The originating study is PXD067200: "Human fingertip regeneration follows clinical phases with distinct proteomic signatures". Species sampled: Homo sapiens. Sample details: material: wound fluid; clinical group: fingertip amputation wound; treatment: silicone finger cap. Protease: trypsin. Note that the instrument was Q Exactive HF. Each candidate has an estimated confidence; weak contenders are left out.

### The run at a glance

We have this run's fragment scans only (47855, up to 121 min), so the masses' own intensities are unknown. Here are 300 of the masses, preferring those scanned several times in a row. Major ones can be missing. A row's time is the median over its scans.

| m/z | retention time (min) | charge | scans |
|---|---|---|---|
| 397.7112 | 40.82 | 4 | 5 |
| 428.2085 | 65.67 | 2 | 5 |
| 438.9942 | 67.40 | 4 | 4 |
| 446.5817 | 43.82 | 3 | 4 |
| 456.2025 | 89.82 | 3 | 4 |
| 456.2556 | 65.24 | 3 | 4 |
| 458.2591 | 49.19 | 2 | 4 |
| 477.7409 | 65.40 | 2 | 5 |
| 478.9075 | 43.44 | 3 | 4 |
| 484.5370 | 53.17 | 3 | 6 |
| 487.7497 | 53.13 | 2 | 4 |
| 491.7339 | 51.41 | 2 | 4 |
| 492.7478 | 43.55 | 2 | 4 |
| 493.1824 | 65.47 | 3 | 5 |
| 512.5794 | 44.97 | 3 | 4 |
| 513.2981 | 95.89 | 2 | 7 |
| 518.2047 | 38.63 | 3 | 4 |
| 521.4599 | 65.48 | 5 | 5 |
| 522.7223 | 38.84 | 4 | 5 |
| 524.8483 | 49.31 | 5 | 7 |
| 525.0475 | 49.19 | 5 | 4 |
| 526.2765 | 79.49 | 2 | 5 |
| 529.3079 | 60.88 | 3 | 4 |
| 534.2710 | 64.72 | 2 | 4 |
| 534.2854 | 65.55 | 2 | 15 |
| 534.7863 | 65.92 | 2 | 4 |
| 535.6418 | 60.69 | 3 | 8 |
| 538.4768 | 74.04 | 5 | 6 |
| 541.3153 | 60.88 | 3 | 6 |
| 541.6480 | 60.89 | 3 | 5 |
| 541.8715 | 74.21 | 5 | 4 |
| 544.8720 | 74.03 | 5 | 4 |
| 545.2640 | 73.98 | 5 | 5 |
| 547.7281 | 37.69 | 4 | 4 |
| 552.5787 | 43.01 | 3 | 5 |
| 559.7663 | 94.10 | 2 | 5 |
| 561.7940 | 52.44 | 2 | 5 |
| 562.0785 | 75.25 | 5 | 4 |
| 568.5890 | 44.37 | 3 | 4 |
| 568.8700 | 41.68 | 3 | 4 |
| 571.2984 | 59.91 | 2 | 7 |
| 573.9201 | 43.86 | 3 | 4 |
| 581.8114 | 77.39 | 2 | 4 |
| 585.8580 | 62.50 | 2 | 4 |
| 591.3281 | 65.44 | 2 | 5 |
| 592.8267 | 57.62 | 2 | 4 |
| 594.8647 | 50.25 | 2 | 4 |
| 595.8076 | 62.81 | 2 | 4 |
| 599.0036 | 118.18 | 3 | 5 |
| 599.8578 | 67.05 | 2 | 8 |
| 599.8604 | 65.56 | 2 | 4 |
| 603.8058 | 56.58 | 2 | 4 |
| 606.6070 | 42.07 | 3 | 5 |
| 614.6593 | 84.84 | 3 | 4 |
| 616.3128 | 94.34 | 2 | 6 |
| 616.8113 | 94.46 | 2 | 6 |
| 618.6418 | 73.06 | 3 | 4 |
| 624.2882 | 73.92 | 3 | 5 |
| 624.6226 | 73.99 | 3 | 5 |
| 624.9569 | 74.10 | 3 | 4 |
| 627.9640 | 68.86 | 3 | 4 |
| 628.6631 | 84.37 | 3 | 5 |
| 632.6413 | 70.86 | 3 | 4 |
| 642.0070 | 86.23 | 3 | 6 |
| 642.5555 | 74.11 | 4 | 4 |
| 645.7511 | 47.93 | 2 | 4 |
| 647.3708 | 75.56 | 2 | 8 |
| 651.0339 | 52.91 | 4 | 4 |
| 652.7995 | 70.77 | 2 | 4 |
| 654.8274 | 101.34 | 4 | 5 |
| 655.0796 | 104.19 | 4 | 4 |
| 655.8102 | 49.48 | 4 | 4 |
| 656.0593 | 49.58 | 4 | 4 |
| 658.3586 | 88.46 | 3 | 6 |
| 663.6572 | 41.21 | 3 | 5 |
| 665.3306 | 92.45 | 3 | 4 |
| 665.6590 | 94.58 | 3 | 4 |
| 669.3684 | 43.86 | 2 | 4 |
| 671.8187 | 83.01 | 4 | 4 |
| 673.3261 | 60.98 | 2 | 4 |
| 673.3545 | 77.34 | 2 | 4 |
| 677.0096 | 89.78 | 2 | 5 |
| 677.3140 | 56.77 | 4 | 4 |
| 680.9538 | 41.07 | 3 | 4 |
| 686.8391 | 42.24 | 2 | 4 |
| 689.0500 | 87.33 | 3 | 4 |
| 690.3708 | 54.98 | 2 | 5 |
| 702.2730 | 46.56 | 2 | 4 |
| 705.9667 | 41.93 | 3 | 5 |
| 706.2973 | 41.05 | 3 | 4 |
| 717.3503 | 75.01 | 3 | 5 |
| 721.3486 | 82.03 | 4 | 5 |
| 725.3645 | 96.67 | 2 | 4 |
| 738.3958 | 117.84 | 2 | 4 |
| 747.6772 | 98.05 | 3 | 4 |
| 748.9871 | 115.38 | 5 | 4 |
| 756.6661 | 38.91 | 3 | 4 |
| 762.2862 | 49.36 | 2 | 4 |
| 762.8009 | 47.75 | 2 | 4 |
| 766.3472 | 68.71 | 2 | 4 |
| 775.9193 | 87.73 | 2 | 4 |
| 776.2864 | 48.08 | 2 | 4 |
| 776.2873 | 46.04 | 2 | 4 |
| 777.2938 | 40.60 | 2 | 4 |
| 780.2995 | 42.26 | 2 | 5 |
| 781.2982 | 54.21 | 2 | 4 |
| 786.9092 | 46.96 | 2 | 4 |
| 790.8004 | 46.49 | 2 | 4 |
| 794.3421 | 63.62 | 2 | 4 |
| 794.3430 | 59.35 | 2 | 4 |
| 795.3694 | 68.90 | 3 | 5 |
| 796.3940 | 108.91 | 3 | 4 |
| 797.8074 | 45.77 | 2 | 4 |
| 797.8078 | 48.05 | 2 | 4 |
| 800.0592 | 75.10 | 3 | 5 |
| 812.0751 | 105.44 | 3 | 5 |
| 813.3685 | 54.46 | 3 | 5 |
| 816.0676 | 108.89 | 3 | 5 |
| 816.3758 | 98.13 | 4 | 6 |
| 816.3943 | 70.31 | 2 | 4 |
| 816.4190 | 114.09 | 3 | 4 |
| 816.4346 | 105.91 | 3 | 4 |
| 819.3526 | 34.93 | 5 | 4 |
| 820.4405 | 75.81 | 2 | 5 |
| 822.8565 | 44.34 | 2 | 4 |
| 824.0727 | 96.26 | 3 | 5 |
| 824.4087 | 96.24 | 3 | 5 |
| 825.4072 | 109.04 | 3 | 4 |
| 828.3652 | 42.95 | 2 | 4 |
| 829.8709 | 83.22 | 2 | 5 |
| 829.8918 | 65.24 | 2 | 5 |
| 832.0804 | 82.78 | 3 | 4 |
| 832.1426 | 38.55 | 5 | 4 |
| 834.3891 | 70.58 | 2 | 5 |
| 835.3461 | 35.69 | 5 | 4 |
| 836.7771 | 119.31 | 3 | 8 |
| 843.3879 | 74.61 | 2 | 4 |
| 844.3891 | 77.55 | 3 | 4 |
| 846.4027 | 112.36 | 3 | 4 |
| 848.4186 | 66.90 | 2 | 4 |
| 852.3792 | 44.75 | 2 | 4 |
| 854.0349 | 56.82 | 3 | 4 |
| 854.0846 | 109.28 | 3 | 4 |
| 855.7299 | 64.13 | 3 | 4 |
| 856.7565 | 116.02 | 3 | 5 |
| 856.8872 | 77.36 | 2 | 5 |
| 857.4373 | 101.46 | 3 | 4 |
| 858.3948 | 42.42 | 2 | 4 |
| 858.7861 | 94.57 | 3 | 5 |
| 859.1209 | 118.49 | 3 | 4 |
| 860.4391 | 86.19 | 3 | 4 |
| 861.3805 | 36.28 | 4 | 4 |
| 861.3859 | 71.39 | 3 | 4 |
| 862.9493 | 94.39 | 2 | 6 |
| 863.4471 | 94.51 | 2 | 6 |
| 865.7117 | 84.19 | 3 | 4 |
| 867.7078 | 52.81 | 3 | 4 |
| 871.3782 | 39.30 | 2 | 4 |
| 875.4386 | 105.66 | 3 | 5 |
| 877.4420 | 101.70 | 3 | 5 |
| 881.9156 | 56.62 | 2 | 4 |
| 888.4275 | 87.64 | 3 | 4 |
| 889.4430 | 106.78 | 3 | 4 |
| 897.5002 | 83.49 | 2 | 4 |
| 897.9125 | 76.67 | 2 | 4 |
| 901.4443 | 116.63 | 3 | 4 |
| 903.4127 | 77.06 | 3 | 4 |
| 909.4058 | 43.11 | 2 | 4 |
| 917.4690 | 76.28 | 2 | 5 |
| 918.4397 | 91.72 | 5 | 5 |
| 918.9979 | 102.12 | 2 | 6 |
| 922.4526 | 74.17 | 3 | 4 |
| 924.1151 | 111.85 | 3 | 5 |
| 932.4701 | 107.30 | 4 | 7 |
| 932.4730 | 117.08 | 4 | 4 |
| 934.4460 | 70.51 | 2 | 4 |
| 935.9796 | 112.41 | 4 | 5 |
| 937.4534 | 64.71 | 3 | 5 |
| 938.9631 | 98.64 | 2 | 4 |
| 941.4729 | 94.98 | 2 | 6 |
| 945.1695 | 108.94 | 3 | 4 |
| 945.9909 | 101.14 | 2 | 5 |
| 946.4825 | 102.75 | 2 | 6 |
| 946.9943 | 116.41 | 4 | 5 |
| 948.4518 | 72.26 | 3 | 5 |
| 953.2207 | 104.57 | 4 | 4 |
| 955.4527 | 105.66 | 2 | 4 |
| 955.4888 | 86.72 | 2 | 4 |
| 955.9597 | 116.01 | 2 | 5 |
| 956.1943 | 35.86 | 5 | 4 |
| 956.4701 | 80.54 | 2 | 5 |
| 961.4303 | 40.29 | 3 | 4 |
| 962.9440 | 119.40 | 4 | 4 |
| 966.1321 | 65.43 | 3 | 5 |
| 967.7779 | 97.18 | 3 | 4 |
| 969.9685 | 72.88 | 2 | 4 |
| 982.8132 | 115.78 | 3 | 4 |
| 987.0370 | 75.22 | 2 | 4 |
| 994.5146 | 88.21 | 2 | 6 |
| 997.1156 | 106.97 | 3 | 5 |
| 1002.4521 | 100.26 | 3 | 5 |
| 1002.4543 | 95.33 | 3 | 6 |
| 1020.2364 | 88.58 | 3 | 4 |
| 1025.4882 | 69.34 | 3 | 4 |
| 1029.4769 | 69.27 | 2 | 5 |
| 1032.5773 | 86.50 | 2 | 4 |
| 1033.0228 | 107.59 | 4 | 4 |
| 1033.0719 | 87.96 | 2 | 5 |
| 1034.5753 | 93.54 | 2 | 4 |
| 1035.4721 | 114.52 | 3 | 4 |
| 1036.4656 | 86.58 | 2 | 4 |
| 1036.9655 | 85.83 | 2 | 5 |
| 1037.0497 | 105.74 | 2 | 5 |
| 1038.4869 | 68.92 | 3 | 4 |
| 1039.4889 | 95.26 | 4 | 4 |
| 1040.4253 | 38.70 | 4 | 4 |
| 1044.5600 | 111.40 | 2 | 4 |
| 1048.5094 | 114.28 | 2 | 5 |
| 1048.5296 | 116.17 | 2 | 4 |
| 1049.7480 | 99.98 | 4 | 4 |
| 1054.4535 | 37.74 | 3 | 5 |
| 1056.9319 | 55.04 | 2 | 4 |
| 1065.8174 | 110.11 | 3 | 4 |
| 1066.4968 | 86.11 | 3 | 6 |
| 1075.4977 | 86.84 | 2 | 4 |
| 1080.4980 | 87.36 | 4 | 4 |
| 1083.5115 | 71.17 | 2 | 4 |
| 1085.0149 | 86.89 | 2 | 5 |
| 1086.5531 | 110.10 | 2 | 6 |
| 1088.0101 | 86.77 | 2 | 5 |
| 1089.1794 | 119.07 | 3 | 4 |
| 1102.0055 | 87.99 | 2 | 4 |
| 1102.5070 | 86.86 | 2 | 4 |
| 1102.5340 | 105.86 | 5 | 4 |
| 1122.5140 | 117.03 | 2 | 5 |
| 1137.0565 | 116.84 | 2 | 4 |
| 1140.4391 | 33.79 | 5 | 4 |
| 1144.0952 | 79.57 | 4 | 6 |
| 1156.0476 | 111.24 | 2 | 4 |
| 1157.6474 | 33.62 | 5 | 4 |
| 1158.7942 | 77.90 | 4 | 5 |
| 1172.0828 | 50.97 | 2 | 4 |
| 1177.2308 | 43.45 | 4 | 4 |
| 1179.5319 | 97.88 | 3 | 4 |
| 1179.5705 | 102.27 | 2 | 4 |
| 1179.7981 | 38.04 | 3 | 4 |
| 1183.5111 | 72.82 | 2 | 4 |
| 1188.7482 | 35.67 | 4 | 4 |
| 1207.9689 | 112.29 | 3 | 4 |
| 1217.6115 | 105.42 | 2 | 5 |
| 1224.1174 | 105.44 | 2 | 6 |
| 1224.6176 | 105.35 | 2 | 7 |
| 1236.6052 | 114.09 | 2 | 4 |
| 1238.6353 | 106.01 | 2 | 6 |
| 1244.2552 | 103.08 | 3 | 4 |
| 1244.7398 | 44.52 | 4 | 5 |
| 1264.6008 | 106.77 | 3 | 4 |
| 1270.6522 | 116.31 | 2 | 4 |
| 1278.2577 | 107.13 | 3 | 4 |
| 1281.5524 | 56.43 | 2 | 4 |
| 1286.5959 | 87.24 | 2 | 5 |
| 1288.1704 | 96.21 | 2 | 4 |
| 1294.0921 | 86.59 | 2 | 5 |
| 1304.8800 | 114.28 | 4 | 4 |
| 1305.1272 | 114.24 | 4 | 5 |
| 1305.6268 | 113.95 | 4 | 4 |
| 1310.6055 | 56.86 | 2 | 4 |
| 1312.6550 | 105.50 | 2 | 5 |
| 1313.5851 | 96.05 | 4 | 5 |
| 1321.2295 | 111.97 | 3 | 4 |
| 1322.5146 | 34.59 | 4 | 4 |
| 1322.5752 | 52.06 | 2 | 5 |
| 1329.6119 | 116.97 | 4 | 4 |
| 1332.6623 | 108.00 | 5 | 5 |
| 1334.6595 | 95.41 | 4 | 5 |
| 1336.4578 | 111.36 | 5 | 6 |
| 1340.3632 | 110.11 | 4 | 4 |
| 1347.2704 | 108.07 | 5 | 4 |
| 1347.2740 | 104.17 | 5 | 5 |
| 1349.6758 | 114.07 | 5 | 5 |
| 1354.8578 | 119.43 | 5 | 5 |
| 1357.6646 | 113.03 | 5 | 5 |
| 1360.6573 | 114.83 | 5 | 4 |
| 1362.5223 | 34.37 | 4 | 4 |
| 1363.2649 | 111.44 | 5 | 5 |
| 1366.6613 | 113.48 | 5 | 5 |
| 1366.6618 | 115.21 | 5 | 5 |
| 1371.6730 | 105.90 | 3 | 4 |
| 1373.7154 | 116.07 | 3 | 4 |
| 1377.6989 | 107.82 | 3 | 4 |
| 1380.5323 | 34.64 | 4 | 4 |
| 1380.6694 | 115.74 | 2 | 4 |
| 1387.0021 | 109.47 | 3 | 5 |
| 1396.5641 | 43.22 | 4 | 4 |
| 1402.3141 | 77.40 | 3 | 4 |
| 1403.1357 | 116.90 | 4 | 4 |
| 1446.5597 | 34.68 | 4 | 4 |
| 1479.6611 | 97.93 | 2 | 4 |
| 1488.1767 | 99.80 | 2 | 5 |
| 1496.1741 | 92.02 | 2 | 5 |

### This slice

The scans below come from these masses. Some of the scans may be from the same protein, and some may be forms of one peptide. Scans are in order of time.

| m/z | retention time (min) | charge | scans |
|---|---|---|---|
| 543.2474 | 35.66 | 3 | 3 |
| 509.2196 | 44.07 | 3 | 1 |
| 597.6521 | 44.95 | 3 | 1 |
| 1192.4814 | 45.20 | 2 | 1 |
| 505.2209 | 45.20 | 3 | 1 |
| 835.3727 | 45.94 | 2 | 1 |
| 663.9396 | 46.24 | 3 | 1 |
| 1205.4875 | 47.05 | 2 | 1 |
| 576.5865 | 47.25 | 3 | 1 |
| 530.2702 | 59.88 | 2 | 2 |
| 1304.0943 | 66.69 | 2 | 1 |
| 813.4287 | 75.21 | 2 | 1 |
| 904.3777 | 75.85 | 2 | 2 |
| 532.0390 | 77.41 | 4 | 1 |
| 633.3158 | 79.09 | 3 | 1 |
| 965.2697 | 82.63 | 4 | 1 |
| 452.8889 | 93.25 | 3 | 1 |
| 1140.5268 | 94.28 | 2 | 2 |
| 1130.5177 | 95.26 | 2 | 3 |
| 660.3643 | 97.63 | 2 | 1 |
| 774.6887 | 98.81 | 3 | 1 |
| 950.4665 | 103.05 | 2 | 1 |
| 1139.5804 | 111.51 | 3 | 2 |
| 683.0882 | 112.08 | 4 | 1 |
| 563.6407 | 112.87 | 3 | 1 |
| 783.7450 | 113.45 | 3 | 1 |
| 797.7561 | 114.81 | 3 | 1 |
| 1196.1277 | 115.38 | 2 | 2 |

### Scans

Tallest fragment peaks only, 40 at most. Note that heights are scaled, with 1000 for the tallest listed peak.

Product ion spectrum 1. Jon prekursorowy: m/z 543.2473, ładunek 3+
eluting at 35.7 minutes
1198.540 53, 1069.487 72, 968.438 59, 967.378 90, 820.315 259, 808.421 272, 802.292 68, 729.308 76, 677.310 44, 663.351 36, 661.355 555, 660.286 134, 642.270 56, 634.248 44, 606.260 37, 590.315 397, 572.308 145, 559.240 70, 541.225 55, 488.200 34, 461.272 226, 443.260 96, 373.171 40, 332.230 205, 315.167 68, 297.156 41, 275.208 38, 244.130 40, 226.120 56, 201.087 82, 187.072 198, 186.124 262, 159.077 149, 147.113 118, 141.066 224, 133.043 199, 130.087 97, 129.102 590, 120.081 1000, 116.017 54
Assignment: ADDKETC[Carbamidomethyl]FAEEGKK
Confidence: 99%
Competing matches: none
Protein: Albumin (ALB, P02768)
Fragment matches:
mz,ion
120.081,imm F
129.102,y1-H2O
130.087,y1-NH3
133.043,imm C(cam)
147.113,y1
159.077,a2
186.124,GK internal
187.072,b2
201.087,AE internal
244.130,DK internal
275.208,y2
297.156,EGK-H2O internal
315.167,EGK internal
332.230,y3
373.171,DKE internal
443.260,y4-H2O
461.272,y4
488.200,DDKE internal
541.225,b5-H2O
559.240,b5
572.308,y5-H2O
590.315,y5
642.270,b6-H2O
660.286,b6
661.355,y6
808.421,y7
820.315,b7
967.378,b8
1069.487,y9
1198.540,y10

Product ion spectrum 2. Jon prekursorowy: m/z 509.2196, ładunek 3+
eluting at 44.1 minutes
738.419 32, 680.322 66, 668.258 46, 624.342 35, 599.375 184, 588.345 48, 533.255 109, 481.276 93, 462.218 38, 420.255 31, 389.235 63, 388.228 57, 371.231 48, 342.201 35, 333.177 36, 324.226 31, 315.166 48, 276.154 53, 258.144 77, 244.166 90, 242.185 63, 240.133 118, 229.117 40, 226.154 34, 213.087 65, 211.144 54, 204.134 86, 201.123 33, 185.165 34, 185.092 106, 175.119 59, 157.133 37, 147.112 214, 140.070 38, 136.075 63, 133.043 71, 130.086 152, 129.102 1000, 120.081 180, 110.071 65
Assignment: [Delta:H(2)C(2)]-ADDKETC[Carbamidomethyl]FAEEGK
Confidence: 85%
Competing matches: none
Protein: Albumin (ALB, P02768)
Fragment matches:
mz,ion
120.081,imm F
129.102,y1-H2O
130.086,y1-NH3
133.043,imm C(cam)
147.112,y1
185.092,a2
204.134,y2
213.087,b2
315.166,y3-H2O
333.177,y3
462.218,y4
533.255,y5
680.322,y6

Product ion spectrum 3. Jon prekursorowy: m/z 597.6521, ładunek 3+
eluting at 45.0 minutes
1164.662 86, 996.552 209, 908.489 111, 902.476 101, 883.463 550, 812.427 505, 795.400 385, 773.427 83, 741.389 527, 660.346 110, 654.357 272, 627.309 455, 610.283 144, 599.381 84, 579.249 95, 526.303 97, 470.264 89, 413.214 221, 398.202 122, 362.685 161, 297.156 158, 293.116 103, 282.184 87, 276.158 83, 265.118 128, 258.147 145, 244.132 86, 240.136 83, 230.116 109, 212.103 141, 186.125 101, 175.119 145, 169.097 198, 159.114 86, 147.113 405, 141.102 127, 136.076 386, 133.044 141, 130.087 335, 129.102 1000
Assignment: KQPPSDAALTM[Oxidation]LS[Formyl]FIK
Confidence: 20%
Competing matches: KQPPSDAALT[Formyl]M[Oxidation]LSFIK (15%)
Protein: E3 ubiquitin-protein ligase RNF213 (RNF213, Q63HN8), if the peptide is right
Fragment matches, taking the likeliest candidate:
mz,ion
129.102,y1-H2O
130.087,y1-NH3
147.113,y1
169.097,b3-NH3 2+
240.136,b2-NH3
362.685,b7 2+
398.202,b8 2+
795.400,b8
883.463,y7
908.489,b9
996.552,y8

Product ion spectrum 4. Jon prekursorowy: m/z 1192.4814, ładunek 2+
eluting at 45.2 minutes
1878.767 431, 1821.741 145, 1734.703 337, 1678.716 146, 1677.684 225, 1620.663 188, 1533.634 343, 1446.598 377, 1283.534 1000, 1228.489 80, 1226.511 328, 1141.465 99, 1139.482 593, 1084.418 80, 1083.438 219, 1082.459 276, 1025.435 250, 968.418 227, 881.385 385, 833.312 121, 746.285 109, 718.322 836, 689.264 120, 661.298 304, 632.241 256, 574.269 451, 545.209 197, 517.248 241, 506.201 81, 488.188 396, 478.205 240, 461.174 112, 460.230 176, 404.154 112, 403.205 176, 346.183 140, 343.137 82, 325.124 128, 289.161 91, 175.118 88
Assignment: GGGGGGYGSGGSSYGSGGGSYGSGGGGGGGR
Confidence: 99%
Competing matches: none
Protein: Keratin, type II cytoskeletal 1 (KRT1, P04264) (or a close relative)
Fragment matches:
mz,ion
175.118,y1
289.161,y3
325.124,b6-H2O
343.137,b6
346.183,y4
403.205,y5
460.230,y6
478.205,a7
488.188,b7-H2O
506.201,b7
517.248,y7
545.209,b8-H2O
574.269,y8
632.241,b9-H2O
661.298,y9
689.264,b10-H2O
718.322,y10
746.285,b11-H2O
833.312,b12-H2O
881.385,y11
968.418,y12
1025.435,y13
1082.459,y14
1139.482,y15
1226.511,y16
1283.534,y17
1446.598,y18
1533.634,y19
1620.663,y20
1677.684,y21
1734.703,y22
1821.741,y23
1878.767,y24

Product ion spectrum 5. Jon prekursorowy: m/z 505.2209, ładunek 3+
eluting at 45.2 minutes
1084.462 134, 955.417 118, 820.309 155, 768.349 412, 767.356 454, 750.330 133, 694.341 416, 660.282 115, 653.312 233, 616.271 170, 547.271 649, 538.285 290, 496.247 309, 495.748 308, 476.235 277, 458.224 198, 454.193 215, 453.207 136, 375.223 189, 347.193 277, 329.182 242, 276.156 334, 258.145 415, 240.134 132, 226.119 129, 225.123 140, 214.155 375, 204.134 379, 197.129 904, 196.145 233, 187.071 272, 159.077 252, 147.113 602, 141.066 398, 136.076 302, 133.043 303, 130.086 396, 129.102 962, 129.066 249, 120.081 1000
Against scan 1, the neutral mass is about 114.08 Da lighter. Shared peaks include scan 1's b2, b6, b7 and y1. Moved by the same mass: scan 1's y4 to 347.193 (y3 here), y5 to 476.235 (y4 here), y6 to 547.271 (y5 here), y7 to 694.341 (y6 here), y9 to 955.417 (y8 here).
Assignment: ADDKETC[Carbamidomethyl]FAEE[Methyl]GK
Confidence: 90%
Competing matches: none
Protein: Albumin (ALB, P02768)
Fragment matches:
mz,ion
120.081,imm F
129.102,y1-H2O
130.086,y1-NH3
133.043,imm C(cam)
147.113,y1
159.077,a2
187.071,b2
204.134,y2
240.134,KE-H2O internal
258.145,KE internal
329.182,y3-H2O
347.193,y3
458.224,y4-H2O
476.235,y4
547.271,y5
660.282,b6
694.341,y6
820.309,b7
955.417,y8
1084.462,y9

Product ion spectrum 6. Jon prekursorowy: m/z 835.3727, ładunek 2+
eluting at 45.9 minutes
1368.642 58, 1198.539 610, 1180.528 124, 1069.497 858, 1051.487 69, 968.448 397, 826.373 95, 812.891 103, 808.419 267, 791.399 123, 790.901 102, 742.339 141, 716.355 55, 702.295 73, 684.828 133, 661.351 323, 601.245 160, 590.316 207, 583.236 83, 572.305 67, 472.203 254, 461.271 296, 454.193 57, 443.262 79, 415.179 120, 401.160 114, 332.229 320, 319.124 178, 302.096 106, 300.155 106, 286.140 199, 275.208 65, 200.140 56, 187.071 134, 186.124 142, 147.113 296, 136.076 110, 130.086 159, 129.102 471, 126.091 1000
Compared with scan 1, the neutral mass is about 42.01 Da heavier. Recurring here: that scan's y2, y3, y4, y5, y6, y7, y9 and y10. Moved by the same mass: scan 1's b5 to 601.245, b6 to 702.295.
Assignment: ADDK[Acetyl]ETC[Carbamidomethyl]FAEEGKK
Confidence: 90%
Competing matches: none
Protein: Albumin (ALB, P02768)
Fragment matches:
mz,ion
126.091,imm K(ac)-NH3
129.102,y1-H2O
130.086,y1-NH3
147.113,y1
186.124,GK internal
187.071,b2
275.208,y2
286.140,DK[Acetyl] internal
300.155,K[Acetyl]E internal
302.096,b3
332.229,y3
415.179,DK[Acetyl]E internal
443.262,y4-H2O
454.193,b4-H2O
461.271,y4
472.203,b4
572.305,y5-H2O
583.236,b5-H2O
590.316,y5
601.245,b5
661.351,y6
684.828,y11 2+
702.295,b6
742.339,y12 2+
791.399,y7-NH3
808.419,y7
826.373,precursor-H2O 2+
968.448,y8
1051.487,y9-H2O
1069.497,y9
1180.528,y10-H2O
1198.539,y10
1368.642,y11

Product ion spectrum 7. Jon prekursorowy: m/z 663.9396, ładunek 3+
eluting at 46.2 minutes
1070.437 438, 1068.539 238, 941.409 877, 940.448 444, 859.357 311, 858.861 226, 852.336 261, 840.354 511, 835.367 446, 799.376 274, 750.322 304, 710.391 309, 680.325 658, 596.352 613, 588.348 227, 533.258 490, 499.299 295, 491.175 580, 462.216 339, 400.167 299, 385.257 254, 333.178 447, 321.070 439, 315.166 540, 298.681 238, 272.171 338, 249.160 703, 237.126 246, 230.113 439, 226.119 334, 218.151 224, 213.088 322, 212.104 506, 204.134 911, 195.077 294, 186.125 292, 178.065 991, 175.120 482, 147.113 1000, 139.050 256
Against scan 2, the neutral mass is about 464.16 Da heavier. The peaks in common include that scan's y1, y2, y3, y4, y5 and y6.
Assignment: C[Carbamidomethyl]C[Carbamidomethyl]K[Acetyl]ADDKETC[Carbamidomethyl]FAEEGK
Confidence: 90%
Competing matches: none
Protein: Albumin (ALB, P02768)
Fragment matches:
mz,ion
147.113,y1
186.125,y2-H2O
204.134,y2
315.166,y3-H2O
321.070,b2
333.178,y3
462.216,y4
491.175,b3
533.258,y5
680.325,y6
750.322,y13 2+
835.367,y14 2+
840.354,y7
941.409,y8
1070.437,y9

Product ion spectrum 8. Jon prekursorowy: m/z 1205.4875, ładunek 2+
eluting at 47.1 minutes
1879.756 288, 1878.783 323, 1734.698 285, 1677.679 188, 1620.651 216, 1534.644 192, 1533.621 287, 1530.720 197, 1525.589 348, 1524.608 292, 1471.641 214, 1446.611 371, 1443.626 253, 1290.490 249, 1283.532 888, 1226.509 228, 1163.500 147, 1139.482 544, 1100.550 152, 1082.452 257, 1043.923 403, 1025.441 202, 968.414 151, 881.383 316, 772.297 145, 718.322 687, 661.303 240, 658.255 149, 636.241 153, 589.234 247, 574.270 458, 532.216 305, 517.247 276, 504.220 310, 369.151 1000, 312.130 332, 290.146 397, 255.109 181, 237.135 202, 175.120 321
Relative to scan 4, the neutral mass is about 26.01 Da heavier. The peaks in common include scan 4's y16, y17, y18, y19, y20, y21, y22 and y24. Shifted by that mass: scan 4's b6 to 369.151, b7 to 532.216.
Assignment: [Delta:H(2)C(2)]-GGGGGGYGSGGSSYGSGGGSYGSGGGGGGGR
Confidence: 85%
Competing matches: none
Protein: Keratin, type II cytoskeletal 1 (KRT1, P04264) (or a close relative)
Fragment matches:
mz,ion
175.120,y1
255.109,b4
312.130,b5
369.151,b6
504.220,a7
517.247,y7
532.216,b7
574.270,y8
589.234,b8
658.255,b9-H2O
661.303,y9
718.322,y10
772.297,b11-H2O
881.383,y11
968.414,y12
1025.441,y13
1082.452,y14
1139.482,y15
1226.509,y16
1283.532,y17
1446.611,y18
1533.621,y19
1620.651,y20
1677.679,y21
1734.698,y22
1878.783,y24

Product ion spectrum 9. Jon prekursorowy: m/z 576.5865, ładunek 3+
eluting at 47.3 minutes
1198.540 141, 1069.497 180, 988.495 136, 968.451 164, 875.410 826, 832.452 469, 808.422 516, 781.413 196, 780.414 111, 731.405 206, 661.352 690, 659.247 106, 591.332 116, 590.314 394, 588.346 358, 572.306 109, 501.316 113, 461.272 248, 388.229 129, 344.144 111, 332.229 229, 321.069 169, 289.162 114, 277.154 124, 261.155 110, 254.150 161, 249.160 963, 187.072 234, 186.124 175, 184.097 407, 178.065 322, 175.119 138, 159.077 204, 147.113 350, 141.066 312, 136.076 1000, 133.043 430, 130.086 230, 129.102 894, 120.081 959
Relative to scan 1, the neutral mass is about 100.02 Da heavier. Recurring here: scan 1's y1, y3, y4, y5, y6, y7, y9 and y10. Shifted by that mass: that scan's b5 to 659.247.
Assignment: ADDK[Succinyl]ETC[Carbamidomethyl]FAEEGKK
Confidence: 85%
Competing matches: none
Protein: Albumin (ALB, P02768)
Fragment matches:
mz,ion
120.081,imm F
129.102,y1-H2O
130.086,y1-NH3
133.043,imm C(cam)
147.113,y1
159.077,a2
187.072,b2
332.229,y3
461.272,y4
572.306,y5-H2O
590.314,y5
659.247,b5
661.352,y6
808.422,y7
968.451,y8
1069.497,y9
1198.540,y10

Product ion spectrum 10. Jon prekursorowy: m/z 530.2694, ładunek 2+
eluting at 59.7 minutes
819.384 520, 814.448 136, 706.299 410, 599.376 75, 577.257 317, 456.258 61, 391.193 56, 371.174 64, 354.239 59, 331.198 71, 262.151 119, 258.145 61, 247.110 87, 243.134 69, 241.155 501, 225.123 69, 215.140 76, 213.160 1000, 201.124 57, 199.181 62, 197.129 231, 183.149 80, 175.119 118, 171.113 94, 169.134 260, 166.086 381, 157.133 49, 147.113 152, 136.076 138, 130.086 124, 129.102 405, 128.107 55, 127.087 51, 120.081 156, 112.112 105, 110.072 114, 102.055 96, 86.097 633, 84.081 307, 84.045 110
Assignment: [Delta:H(2)C(2)]-TLLEGEESR
Confidence: 60%
Competing matches: none
Protein: Keratin, type II cytoskeletal 1 (KRT1, P04264) (or a close relative), if the peptide is right
Fragment matches:
mz,ion
84.045,imm E-H2O
86.097,imm L/I
102.055,imm E
175.119,y1
213.160,a2
215.140,LE-CO internal
225.123,LE-H2O internal
241.155,b2
243.134,LE internal
262.151,y2
354.239,b3
391.193,y3
577.257,y5
706.299,y6
819.384,y7

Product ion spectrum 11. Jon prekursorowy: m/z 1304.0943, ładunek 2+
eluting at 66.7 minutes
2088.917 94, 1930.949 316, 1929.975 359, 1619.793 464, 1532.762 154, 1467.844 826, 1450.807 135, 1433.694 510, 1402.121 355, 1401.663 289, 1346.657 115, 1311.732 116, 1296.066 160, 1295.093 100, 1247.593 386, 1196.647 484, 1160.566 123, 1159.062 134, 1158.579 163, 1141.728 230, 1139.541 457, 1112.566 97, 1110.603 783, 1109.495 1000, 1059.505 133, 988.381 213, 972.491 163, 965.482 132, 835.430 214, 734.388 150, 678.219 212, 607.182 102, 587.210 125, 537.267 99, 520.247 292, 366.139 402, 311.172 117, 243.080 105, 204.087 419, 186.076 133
Assignment: [Acetyl]-MSGEC[Carbamidomethyl]APNVSVSVSTSHTTISGGGSR
Confidence: 70%
Competing matches: none
Protein: Keratin, type II cytoskeletal 1 (KRT1, P04264) (or a close relative), if the peptide is right
Fragment matches:
mz,ion
243.080,b2-H2O
311.172,PNV internal
520.247,y6
607.182,b5
678.219,b6
734.388,y8
835.430,y9
965.482,y20 2+
972.491,y10
988.381,b9
1059.505,y11
1160.566,y12
1247.593,y13
1295.093,precursor-H2O 2+
1346.657,y14
1433.694,y15
1532.762,y16
1619.793,y17
1929.975,y20

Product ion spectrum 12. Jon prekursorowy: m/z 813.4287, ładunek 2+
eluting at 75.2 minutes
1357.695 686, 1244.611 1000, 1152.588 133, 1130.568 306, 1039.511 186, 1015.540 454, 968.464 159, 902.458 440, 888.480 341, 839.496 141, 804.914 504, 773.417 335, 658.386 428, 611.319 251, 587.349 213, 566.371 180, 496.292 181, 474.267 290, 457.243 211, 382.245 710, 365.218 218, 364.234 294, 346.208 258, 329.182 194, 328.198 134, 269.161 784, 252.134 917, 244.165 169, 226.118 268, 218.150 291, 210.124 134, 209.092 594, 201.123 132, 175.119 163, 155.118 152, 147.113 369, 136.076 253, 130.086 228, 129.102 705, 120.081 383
Assignment: [Delta:H(2)C(2)]-NKLNDLEDALQQAK
Confidence: 90%
Competing matches: none
Protein: Keratin, type II cytoskeletal 1 (KRT1, P04264) (or a close relative)
Fragment matches:
mz,ion
129.102,y1-H2O
130.086,y1-NH3
147.113,y1
201.123,y2-NH3
218.150,y2
252.134,b2-NH3
269.161,b2
328.198,y3-H2O
329.182,y3-NH3
346.208,y3
364.234,b3-H2O
365.218,b3-NH3
382.245,b3
457.243,y4-NH3
474.267,y4
496.292,b4
587.349,y5
611.319,b5
658.386,y6
773.417,y7
804.914,precursor-NH3 2+
902.458,y8
968.464,b8
1015.540,y9
1039.511,b9
1130.568,y10
1152.588,b10
1244.611,y11
1357.695,y12

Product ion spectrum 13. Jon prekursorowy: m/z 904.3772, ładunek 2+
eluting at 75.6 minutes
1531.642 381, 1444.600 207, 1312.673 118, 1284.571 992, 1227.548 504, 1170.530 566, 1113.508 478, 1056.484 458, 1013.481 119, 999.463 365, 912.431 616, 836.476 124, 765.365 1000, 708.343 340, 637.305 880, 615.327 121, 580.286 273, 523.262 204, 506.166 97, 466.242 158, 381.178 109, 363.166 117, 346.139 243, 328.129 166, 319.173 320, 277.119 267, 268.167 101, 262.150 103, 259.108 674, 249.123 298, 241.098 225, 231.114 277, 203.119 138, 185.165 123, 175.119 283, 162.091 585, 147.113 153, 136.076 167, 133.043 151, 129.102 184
Assignment: [Acetyl]-FSSC[Carbamidomethyl]GGGGGSFGAGGGFGSR
Confidence: 75%
Competing matches: none
Protein: Keratin, type II cytoskeletal 1 (KRT1, P04264) (or a close relative), if the peptide is right
Fragment matches:
mz,ion
133.043,imm C(cam)
162.091,a1
175.119,y1
249.123,a2
259.108,b2-H2O
262.150,y2
277.119,b2
319.173,y3
346.139,b3-H2O
363.166,SFGA internal
466.242,y4
506.166,b4-H2O
523.262,y5
580.286,y6
637.305,y7
708.343,y8
765.365,y9
912.431,y10
999.463,y11
1056.484,y12
1113.508,y13
1170.530,y14
1227.548,y15
1284.571,y16
1444.600,y17
1531.642,y18

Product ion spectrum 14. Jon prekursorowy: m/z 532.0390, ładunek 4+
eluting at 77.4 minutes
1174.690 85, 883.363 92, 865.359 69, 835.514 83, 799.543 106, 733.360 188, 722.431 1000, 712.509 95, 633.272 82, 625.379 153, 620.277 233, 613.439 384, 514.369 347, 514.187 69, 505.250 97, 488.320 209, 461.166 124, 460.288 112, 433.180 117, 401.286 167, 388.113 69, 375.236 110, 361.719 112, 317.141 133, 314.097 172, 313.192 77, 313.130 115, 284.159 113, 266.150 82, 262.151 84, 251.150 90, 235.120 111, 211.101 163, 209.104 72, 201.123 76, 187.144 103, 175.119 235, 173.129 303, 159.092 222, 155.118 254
Assignment: [Acetyl]-LQQVLHAGSGPC[Carbamidomethyl]LPHLLSR
Confidence: 35%
Competing matches: none
Protein: Alpha-2-antiplasmin (SERPINF2, P08697), if the peptide is right
Fragment matches:
mz,ion
175.119,y1
262.151,y2
266.150,b2-H2O
284.159,b2
313.192,y5 2+
361.719,y6 2+
375.236,y3
488.320,y4
625.379,y5
722.431,y6
835.514,y7

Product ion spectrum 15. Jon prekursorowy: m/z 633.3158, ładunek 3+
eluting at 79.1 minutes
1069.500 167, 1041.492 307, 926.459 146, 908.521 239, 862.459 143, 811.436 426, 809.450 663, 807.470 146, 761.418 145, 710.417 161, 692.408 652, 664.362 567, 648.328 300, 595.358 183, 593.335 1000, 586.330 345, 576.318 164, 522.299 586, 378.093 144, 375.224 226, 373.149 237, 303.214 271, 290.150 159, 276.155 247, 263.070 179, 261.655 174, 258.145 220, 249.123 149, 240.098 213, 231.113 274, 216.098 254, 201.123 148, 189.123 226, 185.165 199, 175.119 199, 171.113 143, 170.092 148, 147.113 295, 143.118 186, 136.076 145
Assignment: EQLK[Carbamidomethyl]AVMDDFAAFVEK
Confidence: 50%
Competing matches: EQLKAVM[Carbamidomethyl]DDFAAFVEK (25%)
Protein: Albumin (ALB, P02768), if the peptide is right
Fragment matches, taking the likeliest candidate:
mz,ion
143.118,AV-CO internal
147.113,y1
171.113,AV internal
240.098,b2-H2O
258.145,y2-H2O
276.155,y2
290.150,FAA internal
375.224,y3
522.299,y4
593.335,y5
664.362,y6
811.436,y7
926.459,y8
1041.492,y9
1069.500,b9-H2O

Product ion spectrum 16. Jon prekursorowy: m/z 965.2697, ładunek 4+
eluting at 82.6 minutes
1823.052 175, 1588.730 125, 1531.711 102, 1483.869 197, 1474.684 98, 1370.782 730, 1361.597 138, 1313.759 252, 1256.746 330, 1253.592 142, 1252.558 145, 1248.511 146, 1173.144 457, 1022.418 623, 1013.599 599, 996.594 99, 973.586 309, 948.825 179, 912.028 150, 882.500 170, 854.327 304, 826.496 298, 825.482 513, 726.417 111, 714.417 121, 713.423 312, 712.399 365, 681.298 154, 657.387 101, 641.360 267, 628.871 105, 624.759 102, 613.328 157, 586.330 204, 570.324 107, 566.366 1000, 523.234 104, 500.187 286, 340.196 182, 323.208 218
Assignment: [Formyl]-LLLLC[Carbamidomethyl]LAGLVFVSEAGPTGTGESKC[Carbamidomethyl]PLM[Oxidation]VKVLDAVR
Confidence: 35%
Competing matches: none
Protein: Transthyretin (TTR, P02766), if the peptide is right
Fragment matches:
mz,ion
628.871,y11 2+
641.360,b5
825.482,b7
882.500,b8
1256.746,y11

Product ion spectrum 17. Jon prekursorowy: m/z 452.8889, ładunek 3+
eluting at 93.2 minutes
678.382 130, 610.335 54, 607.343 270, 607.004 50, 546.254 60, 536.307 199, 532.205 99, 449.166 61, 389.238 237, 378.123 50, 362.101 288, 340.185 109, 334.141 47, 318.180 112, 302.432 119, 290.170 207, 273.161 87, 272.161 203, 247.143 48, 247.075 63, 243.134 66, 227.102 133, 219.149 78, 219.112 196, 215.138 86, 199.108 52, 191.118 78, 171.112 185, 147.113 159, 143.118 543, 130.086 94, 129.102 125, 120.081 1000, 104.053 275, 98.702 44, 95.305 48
Assignment: AVMDDFAAFVE[Methyl]K
Confidence: 90%
Competing matches: none
Protein: Albumin (ALB, P02768)
Fragment matches:
mz,ion
104.053,imm M
120.081,imm F
129.102,y1-H2O
130.086,y1-NH3
143.118,a2
147.113,y1
171.112,b2
191.118,FA-CO internal
215.138,VE[Methyl]-CO internal
219.112,FA internal
219.149,FV-CO internal
243.134,VE[Methyl] internal
247.075,MD internal
247.143,FV internal
272.161,y2-H2O
290.170,y2
318.180,AFV internal
334.141,DFA internal
362.101,MDD internal
389.238,y3
449.166,DDFA internal
532.205,b5
536.307,y4
607.343,y5
678.382,y6

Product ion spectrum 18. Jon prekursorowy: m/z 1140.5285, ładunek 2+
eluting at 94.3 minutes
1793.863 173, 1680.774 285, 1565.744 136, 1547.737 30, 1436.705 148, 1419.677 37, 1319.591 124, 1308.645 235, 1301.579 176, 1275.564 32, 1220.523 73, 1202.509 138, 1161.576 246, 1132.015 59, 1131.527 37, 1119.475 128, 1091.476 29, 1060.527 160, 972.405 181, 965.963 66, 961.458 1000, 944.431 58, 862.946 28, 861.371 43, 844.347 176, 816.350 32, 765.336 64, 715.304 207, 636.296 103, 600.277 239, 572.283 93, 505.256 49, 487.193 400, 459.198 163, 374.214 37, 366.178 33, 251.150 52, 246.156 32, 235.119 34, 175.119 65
Assignment: DSFHLDEQFTVPVEMMQAR
Confidence: 99%
Competing matches: none
Protein: Alpha-2-antiplasmin (SERPINF2, P08697)
Fragment matches:
mz,ion
175.119,y1
246.156,y2
251.150,HL internal
366.178,HLD internal
374.214,y3
459.198,a4
487.193,b4
505.256,y4
572.283,y10-H2O 2+
600.277,b5
636.296,y5
715.304,b6
765.336,y6
816.350,a7
844.347,b7
944.431,y8-NH3
961.458,y8
965.963,y16 2+
972.405,b8
1060.527,y9
1091.476,a9
1119.475,b9
1131.527,precursor-H2O 2+
1132.015,precursor-NH3 2+
1161.576,y10
1202.509,b10-H2O
1220.523,b10
1301.579,b11-H2O
1308.645,y11
1319.591,b11
1419.677,y12-NH3
1436.705,y12
1547.737,y13-H2O
1565.744,y13
1680.774,y14
1793.863,y15

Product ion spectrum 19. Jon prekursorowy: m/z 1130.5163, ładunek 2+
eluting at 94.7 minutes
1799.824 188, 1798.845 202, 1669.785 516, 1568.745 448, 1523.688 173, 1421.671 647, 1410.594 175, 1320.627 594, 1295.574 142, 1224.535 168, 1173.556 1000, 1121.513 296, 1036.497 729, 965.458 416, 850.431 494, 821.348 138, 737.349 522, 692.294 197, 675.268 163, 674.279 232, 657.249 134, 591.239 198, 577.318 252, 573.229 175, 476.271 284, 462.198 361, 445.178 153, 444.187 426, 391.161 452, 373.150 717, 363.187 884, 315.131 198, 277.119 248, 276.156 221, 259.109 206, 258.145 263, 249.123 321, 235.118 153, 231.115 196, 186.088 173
Assignment: EFNAETFTFHADIC[Carbamidomethyl]TLSEK
Confidence: 99%
Competing matches: none
Protein: Albumin (ALB, P02768)
Fragment matches:
mz,ion
186.088,NA internal
249.123,a2
258.145,y2-H2O
259.109,b2-H2O
276.156,y2
277.119,b2
315.131,NAE internal
363.187,y3
373.150,b3-H2O
391.161,b3
444.187,b4-H2O
462.198,b4
476.271,y4
573.229,b5-H2O
577.318,y5
591.239,b5
674.279,b6-H2O
675.268,b6-NH3
692.294,b6
737.349,y6
821.348,b7-H2O
850.431,y7
965.458,y8
1036.497,y9
1121.513,precursor-H2O 2+
1173.556,y10
1224.535,b10
1295.574,b11
1320.627,y11
1410.594,b12
1421.671,y12
1523.688,b13
1568.745,y13
1669.785,y14
1798.845,y15

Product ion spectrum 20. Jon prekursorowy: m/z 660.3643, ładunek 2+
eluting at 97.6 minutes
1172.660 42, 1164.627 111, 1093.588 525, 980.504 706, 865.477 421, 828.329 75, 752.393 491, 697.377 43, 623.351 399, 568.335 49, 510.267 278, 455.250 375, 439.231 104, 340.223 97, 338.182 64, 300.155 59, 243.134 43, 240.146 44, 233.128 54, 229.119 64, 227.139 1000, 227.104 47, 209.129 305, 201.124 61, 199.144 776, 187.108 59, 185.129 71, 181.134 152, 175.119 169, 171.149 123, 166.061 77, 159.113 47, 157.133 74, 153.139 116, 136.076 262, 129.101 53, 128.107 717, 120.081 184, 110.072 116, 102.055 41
Assignment: [Acetyl]-LALDIEIATYR
Confidence: 45%
Competing matches: [Acetyl]-LALDLEIATYR (45%)
Protein: Keratin, type II cytoskeletal 1 (KRT1, P04264) (or a close relative)
Fragment matches, taking the likeliest candidate:
mz,ion
102.055,imm E
128.107,a1
136.076,imm Y
157.133,AL-CO internal
175.119,y1
185.129,AL internal
199.144,a2
201.124,LD-CO internal
209.129,b2-H2O
227.139,b2
229.119,LD internal
243.134,IE internal
300.155,ALD internal
338.182,y2
340.223,b3
439.231,y3
455.250,b4
510.267,y4
568.335,b5
623.351,y5
697.377,b6
752.393,y6
865.477,y7
980.504,y8
1093.588,y9
1164.627,y10

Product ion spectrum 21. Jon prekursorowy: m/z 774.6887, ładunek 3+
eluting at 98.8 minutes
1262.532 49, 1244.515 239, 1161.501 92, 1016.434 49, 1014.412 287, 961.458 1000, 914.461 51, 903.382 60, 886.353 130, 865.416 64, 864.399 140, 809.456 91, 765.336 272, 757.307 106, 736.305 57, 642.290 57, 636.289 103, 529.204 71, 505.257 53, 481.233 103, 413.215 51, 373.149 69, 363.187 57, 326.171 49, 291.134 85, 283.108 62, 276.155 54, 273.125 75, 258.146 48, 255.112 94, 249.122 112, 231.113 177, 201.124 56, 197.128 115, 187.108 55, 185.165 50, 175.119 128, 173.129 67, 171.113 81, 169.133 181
Relative to scan 18, this peptide measures about 42.00 Da heavier. The peaks in common include that scan's y1, y4, y5, y6 and y8. Shifted by that mass: that scan's b4 to 529.204, b5 to 642.290, b6 to 757.307, b7 to 886.353, b8 to 1014.412.
Assignment: [Acetyl]-DSFHLDEQFTVPVEMMQAR
Confidence: 60%
Competing matches: none
Protein: Alpha-2-antiplasmin (SERPINF2, P08697), if the peptide is right
Fragment matches:
mz,ion
169.133,VP-CO internal
173.129,TV-CO internal
175.119,y1
197.128,VP internal
201.124,TV internal
231.113,FT-H2O internal
249.122,FT internal
326.171,PVE internal
481.233,y8 2+
505.257,y4
529.204,b4
636.289,y5
642.290,b5
757.307,b6
765.336,y6
864.399,y7
886.353,b7
961.458,y8
1014.412,b8
1161.501,b9
1244.515,b10-H2O
1262.532,b10

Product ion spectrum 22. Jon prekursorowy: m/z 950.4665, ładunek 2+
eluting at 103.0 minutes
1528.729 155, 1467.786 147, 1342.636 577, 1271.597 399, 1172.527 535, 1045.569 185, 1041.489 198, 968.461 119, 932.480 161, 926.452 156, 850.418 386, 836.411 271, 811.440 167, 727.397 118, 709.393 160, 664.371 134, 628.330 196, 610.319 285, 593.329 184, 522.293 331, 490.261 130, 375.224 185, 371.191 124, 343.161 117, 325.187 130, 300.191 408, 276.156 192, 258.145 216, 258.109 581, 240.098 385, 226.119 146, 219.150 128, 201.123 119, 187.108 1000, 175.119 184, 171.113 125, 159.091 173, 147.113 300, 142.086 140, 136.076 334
Assignment: EQLK[Carbamyl]AVM[Oxidation]DDFAAFVEK
Confidence: 85%
Competing matches: none
Protein: Albumin (ALB, P02768)
Fragment matches:
mz,ion
147.113,y1
240.098,b2-H2O
258.109,b2
258.145,y2-H2O
276.156,y2
371.191,b3
375.224,y3
522.293,y4
593.329,y5
664.371,y6
811.440,y7
1041.489,y9

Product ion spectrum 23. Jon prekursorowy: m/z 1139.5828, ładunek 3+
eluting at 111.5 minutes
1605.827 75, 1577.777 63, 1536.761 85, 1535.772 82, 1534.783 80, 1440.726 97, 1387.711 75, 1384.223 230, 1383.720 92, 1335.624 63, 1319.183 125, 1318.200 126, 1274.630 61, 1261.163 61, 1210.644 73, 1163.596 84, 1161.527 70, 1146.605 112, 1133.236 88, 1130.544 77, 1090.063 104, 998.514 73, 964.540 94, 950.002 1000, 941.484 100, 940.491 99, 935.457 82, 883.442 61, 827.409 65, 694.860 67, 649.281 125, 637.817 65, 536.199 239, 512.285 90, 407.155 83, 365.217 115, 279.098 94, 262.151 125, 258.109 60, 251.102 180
Assignment: DYQELMNTKLALDLEIATYRTLLEGEESR via the M+2 peak
Confidence: 90%
Competing matches: none
Protein: Keratin, type II cytoskeletal 1 (KRT1, P04264) (or a close relative)
Fragment matches:
mz,ion
251.102,a2
262.151,y2
279.098,b2
407.155,b3
536.199,b4
649.281,b5
940.491,y16 2+
1090.063,y19 2+
1133.236,precursor-NH3 3+
1146.605,y20 2+
1210.644,y21 2+
1318.200,y23 2+
1383.720,y24 2+
1384.223,y24 2+ M+1

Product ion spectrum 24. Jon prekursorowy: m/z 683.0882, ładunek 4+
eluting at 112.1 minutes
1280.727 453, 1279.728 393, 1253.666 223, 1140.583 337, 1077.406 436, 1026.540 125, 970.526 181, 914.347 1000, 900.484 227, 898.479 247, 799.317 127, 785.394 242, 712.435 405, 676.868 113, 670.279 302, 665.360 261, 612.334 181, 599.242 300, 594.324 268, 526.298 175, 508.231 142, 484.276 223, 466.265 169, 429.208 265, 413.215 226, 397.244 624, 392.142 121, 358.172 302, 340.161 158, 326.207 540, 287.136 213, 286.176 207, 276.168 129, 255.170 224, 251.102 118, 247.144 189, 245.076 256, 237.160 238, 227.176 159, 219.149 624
Assignment: MN[Deamidated]PAAEAEFNILLATDSYKVTHYK via the M+2 peak
Confidence: 30%
Competing matches: MNPAAEAEFN[Deamidated]ILLATDSYKVTHYK via the M+2 peak (20%)
Protein: Nicotinamide phosphoribosyltransferase (NAMPT, P43490), if the peptide is right
Fragment matches, taking the likeliest candidate:
mz,ion
1140.583,y9

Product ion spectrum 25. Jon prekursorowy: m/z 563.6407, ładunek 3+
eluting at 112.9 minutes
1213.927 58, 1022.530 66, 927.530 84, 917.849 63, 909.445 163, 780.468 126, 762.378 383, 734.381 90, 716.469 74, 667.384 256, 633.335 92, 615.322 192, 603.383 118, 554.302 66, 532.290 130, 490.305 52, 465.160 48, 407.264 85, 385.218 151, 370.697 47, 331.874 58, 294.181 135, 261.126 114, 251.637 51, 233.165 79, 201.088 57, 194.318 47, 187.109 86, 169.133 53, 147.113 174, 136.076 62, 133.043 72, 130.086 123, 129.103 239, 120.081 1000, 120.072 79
Assignment: RLDFTEFLLM[Oxidation]IFK
Confidence: 99%
Competing matches: none
Protein: Filaggrin-2 (FLG2, Q5D862)
Fragment matches:
mz,ion
120.081,imm F
129.103,y1-H2O
130.086,y1-NH3
147.113,y1
261.126,LM[Oxidation] internal
294.181,y2
385.218,b3
407.264,y3
490.305,y4-CH4SO
532.290,b4
554.302,y4
603.383,y5-CH4SO
615.322,b5-H2O
633.335,b5
667.384,y5
716.469,y6-CH4SO
734.381,a6
762.378,b6
780.468,y6
909.445,b7
927.530,y7
1022.530,b8

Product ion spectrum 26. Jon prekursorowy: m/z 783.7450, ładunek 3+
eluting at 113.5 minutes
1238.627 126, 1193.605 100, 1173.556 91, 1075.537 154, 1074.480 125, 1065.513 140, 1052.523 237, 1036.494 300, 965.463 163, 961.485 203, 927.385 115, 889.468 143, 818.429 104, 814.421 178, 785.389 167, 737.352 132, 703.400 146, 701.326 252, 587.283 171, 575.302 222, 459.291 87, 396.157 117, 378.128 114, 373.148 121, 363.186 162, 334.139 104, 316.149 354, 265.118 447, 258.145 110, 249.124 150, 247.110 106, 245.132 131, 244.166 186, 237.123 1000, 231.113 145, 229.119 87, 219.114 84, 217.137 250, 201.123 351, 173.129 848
Assignment: SLDLDSIIAEVKAQYEDIAQK
Confidence: 90%
Competing matches: none
Protein: Keratin, type II cytoskeletal 1 (KRT1, P04264) (or a close relative)
Fragment matches:
mz,ion
173.129,a2
201.123,b2
258.145,y2-NH3
316.149,b3
459.291,y4
1065.513,y9
1193.605,y10
Likely interfering peptide: TYMLAFDVNDEKNWGLSVYADKPETTK/4 at m/z 784.63, with b2 265.118, b3 396.157, y5 575.302, y6 703.400, y9 1052.523, y11 1238.627

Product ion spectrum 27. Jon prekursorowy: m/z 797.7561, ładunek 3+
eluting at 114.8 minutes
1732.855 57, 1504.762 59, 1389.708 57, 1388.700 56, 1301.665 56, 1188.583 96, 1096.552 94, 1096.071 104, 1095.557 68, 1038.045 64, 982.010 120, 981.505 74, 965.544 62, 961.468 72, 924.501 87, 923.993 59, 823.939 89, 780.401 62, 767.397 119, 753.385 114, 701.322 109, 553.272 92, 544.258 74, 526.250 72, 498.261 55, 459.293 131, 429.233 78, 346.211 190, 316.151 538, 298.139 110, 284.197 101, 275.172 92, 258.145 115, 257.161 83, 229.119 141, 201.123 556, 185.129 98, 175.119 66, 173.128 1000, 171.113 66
Assignment: SLDLDSIIAEVK[Trimethyl]AQYEDIAQK
Confidence: 30%
Competing matches: none
Protein: Keratin, type II cytoskeletal 1 (KRT1, P04264) (or a close relative), if the peptide is right
Fragment matches:
mz,ion
173.128,a2
185.129,IA internal
201.123,b2
229.119,LD internal
257.161,y2-H2O
258.145,y2-NH3
275.172,y2
298.139,b3-H2O
316.151,b3
346.211,y3
429.233,b4
459.293,y4
526.250,b5-H2O
544.258,b5
924.501,y16 2+
982.010,y17 2+
1096.071,y19 2+

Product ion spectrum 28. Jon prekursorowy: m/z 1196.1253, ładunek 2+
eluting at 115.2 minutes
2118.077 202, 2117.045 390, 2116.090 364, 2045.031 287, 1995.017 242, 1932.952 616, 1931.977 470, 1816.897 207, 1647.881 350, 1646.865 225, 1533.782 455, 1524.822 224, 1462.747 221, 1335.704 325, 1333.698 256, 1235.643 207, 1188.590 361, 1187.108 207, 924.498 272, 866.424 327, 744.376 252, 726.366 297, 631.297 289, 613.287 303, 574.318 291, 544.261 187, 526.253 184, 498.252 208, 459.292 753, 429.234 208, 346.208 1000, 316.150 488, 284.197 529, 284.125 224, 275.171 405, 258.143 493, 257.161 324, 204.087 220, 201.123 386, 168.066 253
Assignment: no reliable match

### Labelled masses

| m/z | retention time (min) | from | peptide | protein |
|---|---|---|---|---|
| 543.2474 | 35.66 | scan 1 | ADDKETC[Carbamidomethyl]FAEEGKK | ALB |
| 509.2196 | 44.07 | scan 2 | [Delta:H(2)C(2)]-ADDKETC[Carbamidomethyl]FAEEGK | ALB |
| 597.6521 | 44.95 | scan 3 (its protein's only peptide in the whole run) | KQPPSDAALTM[Oxidation]LS[Formyl]FIK (only a guess) | RNF213, if the peptide is right (rests on one peptide) |
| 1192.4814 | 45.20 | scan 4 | GGGGGGYGSGGSSYGSGGGSYGSGGGGGGGR | KRT1 (or a close relative) |
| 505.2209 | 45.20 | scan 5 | ADDKETC[Carbamidomethyl]FAEE[Methyl]GK | ALB |
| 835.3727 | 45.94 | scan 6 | ADDK[Acetyl]ETC[Carbamidomethyl]FAEEGKK | ALB |
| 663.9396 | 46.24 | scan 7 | C[Carbamidomethyl]C[Carbamidomethyl]K[Acetyl]ADDKETC[Carbamidomethyl]FAEEGK | ALB |
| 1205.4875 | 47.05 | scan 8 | [Delta:H(2)C(2)]-GGGGGGYGSGGSSYGSGGGSYGSGGGGGGGR | KRT1 (or a close relative) |
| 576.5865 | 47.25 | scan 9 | ADDK[Succinyl]ETC[Carbamidomethyl]FAEEGKK | ALB |
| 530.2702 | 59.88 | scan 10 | [Delta:H(2)C(2)]-TLLEGEESR (uncertain) | KRT1 (or a close relative), if the peptide is right |
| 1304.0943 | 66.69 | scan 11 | [Acetyl]-MSGEC[Carbamidomethyl]APNVSVSVSTSHTTISGGGSR (uncertain) | KRT1 (or a close relative), if the peptide is right |
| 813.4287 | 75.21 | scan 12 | [Delta:H(2)C(2)]-NKLNDLEDALQQAK | KRT1 (or a close relative) |
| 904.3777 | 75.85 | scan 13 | [Acetyl]-FSSC[Carbamidomethyl]GGGGGSFGAGGGFGSR (uncertain) | KRT1 (or a close relative), if the peptide is right |
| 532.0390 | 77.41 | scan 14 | [Acetyl]-LQQVLHAGSGPC[Carbamidomethyl]LPHLLSR (only a guess) | SERPINF2, if the peptide is right |
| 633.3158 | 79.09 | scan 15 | EQLK[Carbamidomethyl]AVMDDFAAFVEK (only a guess) | ALB, if the peptide is right |
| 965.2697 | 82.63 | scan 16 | [Formyl]-LLLLC[Carbamidomethyl]LAGLVFVSEAGPTGTGESKC[Carbamidomethyl]PLM[Oxidation]VKVLDAVR (only a guess) | TTR, if the peptide is right |
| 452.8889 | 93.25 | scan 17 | AVMDDFAAFVE[Methyl]K | ALB |
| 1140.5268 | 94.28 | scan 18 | DSFHLDEQFTVPVEMMQAR | SERPINF2 |
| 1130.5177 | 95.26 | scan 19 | EFNAETFTFHADIC[Carbamidomethyl]TLSEK | ALB |
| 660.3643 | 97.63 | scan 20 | [Acetyl]-LALDIEIATYR (I or L uncertain) | KRT1 (or a close relative) |
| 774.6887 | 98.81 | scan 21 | [Acetyl]-DSFHLDEQFTVPVEMMQAR (uncertain) | SERPINF2, if the peptide is right |
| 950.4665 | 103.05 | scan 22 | EQLK[Carbamyl]AVM[Oxidation]DDFAAFVEK | ALB |
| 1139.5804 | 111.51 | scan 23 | DYQELMNTKLALDLEIATYRTLLEGEESR via the M+2 peak | KRT1 (or a close relative) |
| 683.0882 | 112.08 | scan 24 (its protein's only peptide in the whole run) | MN[Deamidated]PAAEAEFNILLATDSYKVTHYK via the M+2 peak (only a guess) | NAMPT, if the peptide is right (rests on one peptide) |
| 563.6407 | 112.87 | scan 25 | RLDFTEFLLM[Oxidation]IFK | FLG2 |
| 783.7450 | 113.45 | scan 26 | SLDLDSIIAEVKAQYEDIAQK | KRT1 (or a close relative) |
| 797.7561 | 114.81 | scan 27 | SLDLDSIIAEVK[Trimethyl]AQYEDIAQK (only a guess) | KRT1 (or a close relative), if the peptide is right |
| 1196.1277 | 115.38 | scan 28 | unknown | - |

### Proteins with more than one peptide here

- Scans 1, 2, 5, 6, 7, 9, 17, 19 and 22: 6 peptides of Albumin (ALB, P02768). These scans cover residues 525-543 and 566-598 of its 609 residues. Scan 15 may belong here too.
- Scans 4, 8, 12, 20, 23 and 26: 5 peptides of Keratin, type II cytoskeletal 1 (KRT1, P04264). These scans cover residues 344-364, 442-455, 464-492 and 519-549 of its 644 residues. 1 of the peptides could also come from a close relative. Scans 10, 11, 13 and 27 may belong here too.